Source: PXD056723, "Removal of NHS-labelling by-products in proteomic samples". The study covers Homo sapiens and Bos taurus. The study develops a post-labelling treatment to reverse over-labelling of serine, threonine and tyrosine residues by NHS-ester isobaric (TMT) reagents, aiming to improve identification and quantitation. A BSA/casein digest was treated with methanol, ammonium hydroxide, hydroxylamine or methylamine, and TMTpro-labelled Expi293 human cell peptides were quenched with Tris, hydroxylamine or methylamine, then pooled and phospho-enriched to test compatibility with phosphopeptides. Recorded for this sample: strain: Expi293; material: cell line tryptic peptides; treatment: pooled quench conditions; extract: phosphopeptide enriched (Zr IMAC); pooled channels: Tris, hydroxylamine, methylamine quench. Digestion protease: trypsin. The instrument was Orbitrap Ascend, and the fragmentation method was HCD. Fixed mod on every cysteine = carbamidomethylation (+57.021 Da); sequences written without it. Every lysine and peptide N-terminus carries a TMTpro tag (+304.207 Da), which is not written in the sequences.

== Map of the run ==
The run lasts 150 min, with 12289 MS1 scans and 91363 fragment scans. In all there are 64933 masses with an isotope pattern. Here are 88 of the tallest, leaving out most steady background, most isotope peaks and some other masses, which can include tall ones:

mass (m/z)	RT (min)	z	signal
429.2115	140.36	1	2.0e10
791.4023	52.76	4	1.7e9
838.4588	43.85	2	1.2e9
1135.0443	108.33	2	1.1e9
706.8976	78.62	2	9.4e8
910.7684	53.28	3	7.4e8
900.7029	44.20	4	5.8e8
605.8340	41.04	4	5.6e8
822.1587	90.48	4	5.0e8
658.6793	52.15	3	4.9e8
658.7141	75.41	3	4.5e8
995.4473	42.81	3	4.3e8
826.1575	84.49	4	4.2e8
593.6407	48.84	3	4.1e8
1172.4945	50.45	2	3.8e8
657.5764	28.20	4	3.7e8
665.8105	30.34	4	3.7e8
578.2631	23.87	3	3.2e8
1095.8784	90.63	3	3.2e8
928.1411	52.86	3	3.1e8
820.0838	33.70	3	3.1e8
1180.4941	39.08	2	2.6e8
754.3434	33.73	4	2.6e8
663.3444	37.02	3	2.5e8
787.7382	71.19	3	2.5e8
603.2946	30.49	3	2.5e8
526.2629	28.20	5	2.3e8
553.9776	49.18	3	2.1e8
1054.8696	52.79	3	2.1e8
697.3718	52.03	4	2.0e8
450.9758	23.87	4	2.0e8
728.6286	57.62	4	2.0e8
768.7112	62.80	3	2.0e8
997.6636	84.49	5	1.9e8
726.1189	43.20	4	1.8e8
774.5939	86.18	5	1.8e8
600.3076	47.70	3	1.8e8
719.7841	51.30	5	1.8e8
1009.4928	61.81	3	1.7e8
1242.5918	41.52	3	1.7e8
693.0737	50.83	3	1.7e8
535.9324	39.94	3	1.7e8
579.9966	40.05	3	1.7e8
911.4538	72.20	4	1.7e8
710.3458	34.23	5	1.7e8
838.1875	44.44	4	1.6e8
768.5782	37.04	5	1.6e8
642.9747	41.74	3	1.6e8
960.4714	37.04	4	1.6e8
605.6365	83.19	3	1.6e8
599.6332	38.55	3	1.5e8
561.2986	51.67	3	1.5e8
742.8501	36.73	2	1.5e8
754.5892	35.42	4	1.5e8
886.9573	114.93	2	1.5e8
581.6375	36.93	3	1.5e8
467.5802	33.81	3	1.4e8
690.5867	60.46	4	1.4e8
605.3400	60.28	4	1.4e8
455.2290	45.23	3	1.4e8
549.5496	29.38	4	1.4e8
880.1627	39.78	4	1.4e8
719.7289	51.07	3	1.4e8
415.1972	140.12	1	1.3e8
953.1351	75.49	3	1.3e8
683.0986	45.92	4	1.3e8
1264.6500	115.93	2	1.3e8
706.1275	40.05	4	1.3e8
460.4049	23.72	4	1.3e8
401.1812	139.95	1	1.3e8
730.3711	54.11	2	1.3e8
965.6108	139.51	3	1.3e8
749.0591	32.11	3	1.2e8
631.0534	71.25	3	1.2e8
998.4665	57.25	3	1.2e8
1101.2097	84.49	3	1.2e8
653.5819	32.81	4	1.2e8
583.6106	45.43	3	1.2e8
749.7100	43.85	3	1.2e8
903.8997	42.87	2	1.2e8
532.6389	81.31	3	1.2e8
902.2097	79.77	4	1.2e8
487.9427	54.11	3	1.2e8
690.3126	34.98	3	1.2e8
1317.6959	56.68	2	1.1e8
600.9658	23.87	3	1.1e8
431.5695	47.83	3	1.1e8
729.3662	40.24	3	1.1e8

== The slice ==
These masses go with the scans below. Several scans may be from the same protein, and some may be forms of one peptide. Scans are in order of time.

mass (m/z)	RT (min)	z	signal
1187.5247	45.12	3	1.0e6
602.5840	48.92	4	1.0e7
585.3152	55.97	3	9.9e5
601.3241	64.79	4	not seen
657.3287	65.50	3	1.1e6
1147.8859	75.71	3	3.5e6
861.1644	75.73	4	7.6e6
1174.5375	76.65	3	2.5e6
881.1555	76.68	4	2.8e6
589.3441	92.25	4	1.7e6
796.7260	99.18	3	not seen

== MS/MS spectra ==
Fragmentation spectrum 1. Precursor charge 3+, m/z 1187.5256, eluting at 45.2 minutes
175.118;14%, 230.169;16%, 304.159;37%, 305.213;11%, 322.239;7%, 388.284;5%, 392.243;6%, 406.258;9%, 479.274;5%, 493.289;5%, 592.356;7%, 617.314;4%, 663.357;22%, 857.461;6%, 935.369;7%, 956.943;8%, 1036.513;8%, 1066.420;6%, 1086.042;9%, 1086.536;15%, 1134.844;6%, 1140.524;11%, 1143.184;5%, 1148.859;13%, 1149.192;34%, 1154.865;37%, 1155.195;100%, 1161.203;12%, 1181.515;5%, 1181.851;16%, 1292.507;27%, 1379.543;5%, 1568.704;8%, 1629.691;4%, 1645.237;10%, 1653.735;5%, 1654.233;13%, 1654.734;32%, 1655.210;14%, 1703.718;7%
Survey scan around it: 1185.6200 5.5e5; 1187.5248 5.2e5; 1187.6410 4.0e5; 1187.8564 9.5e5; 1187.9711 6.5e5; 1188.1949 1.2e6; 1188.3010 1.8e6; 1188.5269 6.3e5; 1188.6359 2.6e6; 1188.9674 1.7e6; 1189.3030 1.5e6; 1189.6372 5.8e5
Shortlist:
- SSLSNNECGS[Phospho]LDKTSPEMSNSNNDER 60%
- SSLSNNECGSLDKTS[Phospho]PEMSNSNNDER 15%
- SSLSNNECGSLDKT[Phospho]SPEMSNSNNDER 5%
- SSLS[Phospho]NNECGSLDKTSPEMSNSNNDER 5%
Localization is not certain.
Annotated peaks (best match): [(175.118, "y(1)"), (304.159, "y(2)"), (305.213, "whole tag"), (392.243, "b(1)"), (479.274, "b(2)"), (592.356, "b(3)"), (935.369, "y(8)"), (956.943, "y(14)^2"), (1036.513, "b(7)"), (1066.420, "y(9)"), (1086.042, "b(15)-98^2"), (1086.536, "b(15)-98^2+i"), (1154.865, "parent-98^3"), (1155.195, "parent-98^3+i"), (1181.515, "parent-18^3"), (1181.851, "parent-17^3"), (1292.507, "y(11)"), (1379.543, "y(12)")]

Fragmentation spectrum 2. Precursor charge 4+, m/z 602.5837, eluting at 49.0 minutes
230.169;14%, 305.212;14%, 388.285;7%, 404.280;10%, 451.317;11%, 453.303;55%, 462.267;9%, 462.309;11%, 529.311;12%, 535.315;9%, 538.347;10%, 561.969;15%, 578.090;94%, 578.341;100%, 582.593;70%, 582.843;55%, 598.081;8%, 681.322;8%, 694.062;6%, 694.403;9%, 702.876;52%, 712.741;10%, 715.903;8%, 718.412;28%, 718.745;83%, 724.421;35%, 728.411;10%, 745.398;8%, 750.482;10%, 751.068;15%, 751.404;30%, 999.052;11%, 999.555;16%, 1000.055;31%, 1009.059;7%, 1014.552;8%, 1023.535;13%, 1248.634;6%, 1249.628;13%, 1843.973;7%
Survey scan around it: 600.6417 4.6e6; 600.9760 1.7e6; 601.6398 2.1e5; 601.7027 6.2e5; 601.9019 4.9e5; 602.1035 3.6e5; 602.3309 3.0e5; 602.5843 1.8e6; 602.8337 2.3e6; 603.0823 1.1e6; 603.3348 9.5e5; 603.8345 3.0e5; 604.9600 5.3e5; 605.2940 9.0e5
Shortlist:
- VKS[Phospho]PQRPSDWSK 99%
Annotated peaks: [(305.212, "whole tag"), (404.280, "b(1)"), (451.317, "y(1)"), (453.303, "b(3)-98^2"), (462.267, "b(6)^3"), (538.347, "y(2)"), (561.969, "b(9)^3"), (578.090, "parent-98^4"), (578.341, "parent-98^4+i"), (598.081, "parent-18^4"), (681.322, "int. PQRPSD"), (702.876, "y(9)^2"), (724.421, "y(3)"), (1023.535, "y(6)")]

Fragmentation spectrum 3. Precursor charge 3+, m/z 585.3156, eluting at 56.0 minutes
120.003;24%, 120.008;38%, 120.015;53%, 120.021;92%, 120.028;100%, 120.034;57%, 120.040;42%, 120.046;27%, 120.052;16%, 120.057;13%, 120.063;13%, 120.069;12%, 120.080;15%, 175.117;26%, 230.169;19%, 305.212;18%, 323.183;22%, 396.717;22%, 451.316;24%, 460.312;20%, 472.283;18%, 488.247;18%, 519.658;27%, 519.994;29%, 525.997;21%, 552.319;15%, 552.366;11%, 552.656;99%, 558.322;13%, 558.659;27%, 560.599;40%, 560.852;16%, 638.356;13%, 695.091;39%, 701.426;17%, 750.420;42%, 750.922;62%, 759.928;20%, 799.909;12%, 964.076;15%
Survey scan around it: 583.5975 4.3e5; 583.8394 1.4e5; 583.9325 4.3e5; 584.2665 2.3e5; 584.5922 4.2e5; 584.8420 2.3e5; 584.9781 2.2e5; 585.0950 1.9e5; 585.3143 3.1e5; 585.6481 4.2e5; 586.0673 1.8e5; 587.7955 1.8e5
Shortlist:
- RDS[Phospho]FLAQTK 98%
Annotated peaks: [(120.080, "F immonium"), (305.212, "whole tag"), (323.183, "b(3)-98^2"), (396.717, "b(4)-98^2"), (451.316, "y(1)"), (552.366, "y(2)"), (552.656, "parent-98^3"), (558.322, "b(2)-18")]

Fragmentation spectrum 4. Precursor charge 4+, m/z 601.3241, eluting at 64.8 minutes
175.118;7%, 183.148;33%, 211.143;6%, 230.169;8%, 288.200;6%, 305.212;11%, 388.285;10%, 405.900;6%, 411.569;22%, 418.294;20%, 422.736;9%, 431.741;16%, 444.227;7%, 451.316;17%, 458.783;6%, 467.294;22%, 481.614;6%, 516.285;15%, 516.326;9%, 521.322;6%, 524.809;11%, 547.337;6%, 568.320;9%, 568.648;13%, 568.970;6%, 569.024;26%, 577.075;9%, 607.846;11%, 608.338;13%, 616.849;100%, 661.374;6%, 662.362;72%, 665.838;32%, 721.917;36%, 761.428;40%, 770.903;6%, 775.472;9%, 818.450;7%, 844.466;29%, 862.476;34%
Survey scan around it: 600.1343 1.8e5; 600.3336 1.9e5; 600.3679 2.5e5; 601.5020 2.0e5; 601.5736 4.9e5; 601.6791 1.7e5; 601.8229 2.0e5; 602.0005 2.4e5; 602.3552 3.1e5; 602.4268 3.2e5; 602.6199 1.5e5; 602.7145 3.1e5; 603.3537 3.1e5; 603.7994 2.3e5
Shortlist:
- IEDVTPIPSDS[Phospho]TRRK 65%
- IEDVTPIPSDST[Phospho]RRK 35%
Localization is not certain.
Annotated peaks (best match): [(183.148, "int. PI-28"), (211.143, "int. PI"), (305.212, "whole tag"), (418.294, "b(1)"), (444.227, "y(8)^3"), (451.316, "y(1)"), (467.294, "y(5)-98^2"), (516.285, "y(5)^2"), (524.809, "y(6)-98^2"), (547.337, "b(2)"), (568.320, "y(7)-98^2"), (616.849, "y(8)-98^2"), (662.362, "b(3)"), (665.838, "y(8)^2"), (721.917, "y(10)-98^2"), (761.428, "b(4)"), (770.903, "y(10)^2"), (844.466, "b(5)-18"), (862.476, "b(5)")]

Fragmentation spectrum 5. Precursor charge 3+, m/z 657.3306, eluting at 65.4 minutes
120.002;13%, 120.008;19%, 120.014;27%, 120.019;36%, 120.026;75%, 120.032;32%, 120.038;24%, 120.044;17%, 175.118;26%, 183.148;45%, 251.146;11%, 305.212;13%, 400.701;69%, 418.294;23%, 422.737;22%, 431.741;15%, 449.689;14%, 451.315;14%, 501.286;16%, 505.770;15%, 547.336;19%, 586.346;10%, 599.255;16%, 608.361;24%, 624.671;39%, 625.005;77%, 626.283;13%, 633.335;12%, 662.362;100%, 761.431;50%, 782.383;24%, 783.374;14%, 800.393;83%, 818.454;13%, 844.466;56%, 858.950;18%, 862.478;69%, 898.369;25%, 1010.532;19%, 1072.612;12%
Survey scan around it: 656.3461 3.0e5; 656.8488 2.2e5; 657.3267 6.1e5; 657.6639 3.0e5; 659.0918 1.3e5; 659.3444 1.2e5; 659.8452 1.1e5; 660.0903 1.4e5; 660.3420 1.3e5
Shortlist:
- IEDVTPIPSDS[Phospho]TRR 60%
- IEDVTPIPSDST[Phospho]RR 35%
Localization is not certain.
Annotated peaks (best match): [(175.118, "y(1)"), (251.146, "y(4)-98^2"), (305.212, "whole tag"), (400.701, "y(7)-98^2"), (418.294, "b(1)"), (449.689, "y(7)^2"), (501.286, "y(4)-98"), (505.770, "y(9)-98^2"), (547.336, "b(2)"), (624.671, "parent-98^3"), (625.005, "parent-98^3+i"), (662.362, "b(3)"), (761.431, "b(4)"), (800.393, "y(7)-98"), (844.466, "b(5)-18"), (862.478, "b(5)"), (898.369, "y(7)"), (1010.532, "y(9)-98"), (1072.612, "b(7)")]

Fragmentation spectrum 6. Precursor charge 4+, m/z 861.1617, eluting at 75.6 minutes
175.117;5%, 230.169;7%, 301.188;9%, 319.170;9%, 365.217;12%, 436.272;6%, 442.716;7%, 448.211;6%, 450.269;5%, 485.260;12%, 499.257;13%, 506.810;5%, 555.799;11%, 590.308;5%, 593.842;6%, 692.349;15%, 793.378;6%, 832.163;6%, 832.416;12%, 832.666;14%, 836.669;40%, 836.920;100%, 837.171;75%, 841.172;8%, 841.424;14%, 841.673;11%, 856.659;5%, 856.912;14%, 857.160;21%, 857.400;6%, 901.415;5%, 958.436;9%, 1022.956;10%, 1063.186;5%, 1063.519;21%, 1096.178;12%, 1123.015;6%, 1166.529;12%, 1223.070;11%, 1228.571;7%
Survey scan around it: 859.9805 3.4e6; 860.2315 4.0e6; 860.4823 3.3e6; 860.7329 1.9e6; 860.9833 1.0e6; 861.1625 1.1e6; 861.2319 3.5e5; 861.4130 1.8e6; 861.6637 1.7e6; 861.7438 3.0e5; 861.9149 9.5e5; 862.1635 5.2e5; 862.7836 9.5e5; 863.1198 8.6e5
Shortlist:
- RAS[Phospho]QGLLSSIENSESDSSEAKEEGSR 99%
Annotated peaks: [(175.117, "y(1)"), (301.188, "b(3)-98^2"), (319.170, "y(3)"), (365.217, "b(4)-98^2"), (442.716, "b(5)^2"), (448.211, "y(4)"), (450.269, "b(6)-98^2"), (499.257, "b(6)^2"), (506.810, "b(7)-98^2"), (555.799, "b(7)^2"), (590.308, "b(8)-18^2"), (593.842, "b(9)-98^2"), (692.349, "y(10)^2"), (793.378, "y(12)^2"), (836.669, "parent-98^4"), (836.920, "parent-98^4+i"), (837.171, "parent-98^4+2i"), (856.659, "parent-18^4"), (856.912, "parent-17^4"), (857.160, "parent-17^4+i"), (901.415, "y(14)^2"), (958.436, "y(15)^2"), (1022.956, "y(16)^2"), (1123.015, "y(18)^2"), (1166.529, "y(19)^2"), (1223.070, "y(20)^2")]

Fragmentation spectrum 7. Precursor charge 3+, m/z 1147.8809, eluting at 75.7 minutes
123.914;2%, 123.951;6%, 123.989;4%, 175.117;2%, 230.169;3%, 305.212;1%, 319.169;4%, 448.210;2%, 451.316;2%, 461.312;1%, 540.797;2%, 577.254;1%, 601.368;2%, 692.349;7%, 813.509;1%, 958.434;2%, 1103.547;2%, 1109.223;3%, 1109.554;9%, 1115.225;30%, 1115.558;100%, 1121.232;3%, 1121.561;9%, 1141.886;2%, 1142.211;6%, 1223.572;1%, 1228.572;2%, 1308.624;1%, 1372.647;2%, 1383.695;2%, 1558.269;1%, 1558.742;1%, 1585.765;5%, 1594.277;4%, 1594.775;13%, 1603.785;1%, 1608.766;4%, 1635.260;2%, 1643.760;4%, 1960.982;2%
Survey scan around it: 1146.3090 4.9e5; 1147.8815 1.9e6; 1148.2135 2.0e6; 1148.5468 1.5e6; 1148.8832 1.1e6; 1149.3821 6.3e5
Shortlist:
- RAS[Phospho]QGLLSSIENSESDSSEAKEEGSR 40%
- RASQGLLSS[Phospho]IENSESDSSEAKEEGSR 20%
- RASQGLLS[Phospho]SIENSESDSSEAKEEGSR 20%
- anything else 20%
Localization is not certain.
Annotated peaks (best match): [(175.117, "y(1)"), (305.212, "whole tag"), (319.169, "y(3)"), (448.210, "y(4)"), (461.312, "b(1)"), (540.797, "y(7)^2"), (577.254, "y(5)"), (601.368, "b(3)-98"), (692.349, "y(10)^2"), (958.434, "y(15)^2"), (1115.225, "parent-98^3"), (1115.558, "parent-98^3+i"), (1141.886, "parent-18^3"), (1142.211, "parent-17^3"), (1383.695, "y(10)"), (1960.982, "b(16)-98")]

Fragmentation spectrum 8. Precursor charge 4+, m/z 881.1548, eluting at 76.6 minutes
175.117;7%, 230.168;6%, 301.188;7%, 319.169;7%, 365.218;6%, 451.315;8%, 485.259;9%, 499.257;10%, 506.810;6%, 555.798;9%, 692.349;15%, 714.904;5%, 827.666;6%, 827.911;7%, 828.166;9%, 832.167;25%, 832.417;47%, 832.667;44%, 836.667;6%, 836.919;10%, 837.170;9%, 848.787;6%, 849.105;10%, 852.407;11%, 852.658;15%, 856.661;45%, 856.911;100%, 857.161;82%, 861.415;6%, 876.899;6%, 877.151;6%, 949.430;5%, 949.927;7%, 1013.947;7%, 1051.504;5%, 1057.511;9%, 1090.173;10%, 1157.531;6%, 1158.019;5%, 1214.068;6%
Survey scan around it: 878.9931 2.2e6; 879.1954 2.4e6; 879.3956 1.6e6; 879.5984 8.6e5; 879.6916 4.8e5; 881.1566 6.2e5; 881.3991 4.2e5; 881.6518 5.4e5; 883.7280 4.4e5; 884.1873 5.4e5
Shortlist:
- RAS[Phospho]QGLLSSIENS[Phospho]ESDSSEAKEEGSR 45%
- RAS[Phospho]QGLLSSIENSES[Phospho]DSSEAKEEGSR 40%
- anything else 15%
Localization is not certain.
Annotated peaks (best match): [(175.117, "y(1)"), (301.188, "b(3)-98^2"), (319.169, "y(3)"), (365.218, "b(4)-98^2"), (499.257, "b(6)^2"), (506.810, "b(7)-98^2"), (555.798, "b(7)^2"), (692.349, "y(10)^2"), (714.904, "b(11)-98^2"), (856.661, "parent-98^4"), (856.911, "parent-98^4+i"), (857.161, "parent-98^4+2i"), (876.899, "parent-17^4"), (877.151, "parent-17^4+i"), (949.430, "y(15)-98^2"), (949.927, "y(15)-98^2+i"), (1013.947, "y(16)-98^2"), (1157.531, "y(19)-98^2"), (1214.068, "y(20)-98^2")]

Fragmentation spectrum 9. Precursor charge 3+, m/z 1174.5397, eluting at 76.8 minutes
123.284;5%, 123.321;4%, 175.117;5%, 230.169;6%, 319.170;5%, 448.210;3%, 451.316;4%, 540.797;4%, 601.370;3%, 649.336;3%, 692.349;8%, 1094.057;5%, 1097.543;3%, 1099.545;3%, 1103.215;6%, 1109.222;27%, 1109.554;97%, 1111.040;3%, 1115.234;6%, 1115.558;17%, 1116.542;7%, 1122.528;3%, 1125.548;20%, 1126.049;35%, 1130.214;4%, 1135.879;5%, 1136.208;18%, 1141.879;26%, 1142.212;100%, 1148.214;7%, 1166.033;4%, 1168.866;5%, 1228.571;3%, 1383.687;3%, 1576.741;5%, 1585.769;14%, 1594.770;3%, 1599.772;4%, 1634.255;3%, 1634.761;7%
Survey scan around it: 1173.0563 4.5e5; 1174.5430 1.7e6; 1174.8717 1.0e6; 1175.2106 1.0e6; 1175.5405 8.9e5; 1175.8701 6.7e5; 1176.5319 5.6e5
Shortlist:
- RAS[Phospho]QGLLSSIENS[Phospho]ESDSSEAKEEGSR 20%
- RAS[Phospho]QGLLSS[Phospho]IENSESDSSEAKEEGSR 15%
- RAS[Phospho]QGLLS[Phospho]SIENSESDSSEAKEEGSR 15%
- RAS[Phospho]QGLLSSIENSES[Phospho]DSSEAKEEGSR 10%
- anything else 40%
Localization is not certain.
Annotated peaks (best match): [(175.117, "y(1)"), (319.170, "y(3)"), (448.210, "y(4)"), (540.797, "y(7)^2"), (601.370, "b(3)-98"), (692.349, "y(10)^2"), (1141.879, "parent-98^3"), (1142.212, "parent-98^3+i"), (1168.866, "parent-17^3"), (1383.687, "y(10)")]

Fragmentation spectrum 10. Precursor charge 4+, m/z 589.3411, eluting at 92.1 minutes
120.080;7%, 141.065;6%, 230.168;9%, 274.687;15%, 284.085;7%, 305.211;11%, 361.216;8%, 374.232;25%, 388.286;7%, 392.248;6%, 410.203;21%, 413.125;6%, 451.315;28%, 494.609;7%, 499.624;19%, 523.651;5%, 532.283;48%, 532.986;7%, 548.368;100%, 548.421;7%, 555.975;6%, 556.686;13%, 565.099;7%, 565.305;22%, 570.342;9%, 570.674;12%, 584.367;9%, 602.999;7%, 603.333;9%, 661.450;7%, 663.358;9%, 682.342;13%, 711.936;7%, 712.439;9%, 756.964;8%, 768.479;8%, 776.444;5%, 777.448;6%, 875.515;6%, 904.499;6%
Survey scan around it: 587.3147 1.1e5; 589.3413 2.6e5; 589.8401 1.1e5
Shortlist:
- S[Phospho]PLHIKDDVLPK 99%
Annotated peaks: [(274.687, "y(2)^2"), (305.211, "whole tag"), (361.216, "b(4)-98^2"), (410.203, "b(4)^2"), (451.315, "y(1)"), (532.283, "b(8)^3"), (548.368, "y(2)"), (565.305, "b(9)^3"), (584.367, "b(3)-98"), (602.999, "b(10)^3"), (603.333, "b(10)^3+i"), (661.450, "y(3)"), (663.358, "int. KDD"), (682.342, "b(3)"), (711.936, "y(7)^2"), (712.439, "y(7)^2+i"), (768.479, "y(8)^2"), (776.444, "int. IKDD")]

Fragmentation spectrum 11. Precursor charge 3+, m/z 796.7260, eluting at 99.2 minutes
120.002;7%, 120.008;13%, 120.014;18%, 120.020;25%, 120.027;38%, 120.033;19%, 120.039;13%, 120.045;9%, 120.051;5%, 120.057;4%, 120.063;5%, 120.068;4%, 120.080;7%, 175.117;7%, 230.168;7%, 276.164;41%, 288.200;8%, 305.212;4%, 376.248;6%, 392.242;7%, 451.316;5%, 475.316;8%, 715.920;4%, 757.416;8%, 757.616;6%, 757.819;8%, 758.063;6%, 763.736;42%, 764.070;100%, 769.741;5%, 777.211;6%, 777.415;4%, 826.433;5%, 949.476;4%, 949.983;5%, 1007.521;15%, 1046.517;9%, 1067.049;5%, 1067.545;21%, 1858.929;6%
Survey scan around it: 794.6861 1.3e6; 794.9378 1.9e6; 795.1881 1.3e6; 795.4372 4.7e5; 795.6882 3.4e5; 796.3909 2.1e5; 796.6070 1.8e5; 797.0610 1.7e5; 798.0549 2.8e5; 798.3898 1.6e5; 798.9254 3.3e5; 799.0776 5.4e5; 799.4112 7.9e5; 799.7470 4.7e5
Shortlist: unassigned

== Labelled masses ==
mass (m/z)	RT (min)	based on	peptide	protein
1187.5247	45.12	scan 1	SSLSNNECGS[Phospho]LDKTSPEMSNSNNDER (site uncertain)	RIF1
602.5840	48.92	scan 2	VKS[Phospho]PQRPSDWSK	RIF1
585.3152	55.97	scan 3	RDS[Phospho]FLAQTK	RIF1
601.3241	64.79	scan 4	IEDVTPIPSDS[Phospho]TRRK (site uncertain)	RPS14
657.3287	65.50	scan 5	IEDVTPIPSDS[Phospho]TRR (site uncertain)	RPS14
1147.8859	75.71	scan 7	RAS[Phospho]QGLLSSIENSESDSSEAKEEGSR (site uncertain)	RIF1
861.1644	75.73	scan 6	RAS[Phospho]QGLLSSIENSESDSSEAKEEGSR	RIF1
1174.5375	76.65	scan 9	RAS[Phospho]QGLLSSIENS[Phospho]ESDSSEAKEEGSR (only a guess)	RIF1, if the peptide is right
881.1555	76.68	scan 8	RAS[Phospho]QGLLSSIENS[Phospho]ESDSSEAKEEGSR (site uncertain)	RIF1
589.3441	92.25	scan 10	S[Phospho]PLHIKDDVLPK	RIF1
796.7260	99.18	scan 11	no label	-

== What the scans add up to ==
- Scans 1, 2, 3, 6, 7, 8 and 10: 5 peptides of Telomere-associated protein RIF1 (RIF1, Q5UIP0). These scans cover residues 780-791, 1006-1014, 1148-1173, 1454-1465 and 1540-1565 of its 2472 residues. Scan 9 may belong here too.
- Scans 4 and 5: 2 peptides of Small ribosomal subunit protein uS11 (RPS14, P62263). These scans cover residues 129-143 of its 151 residues.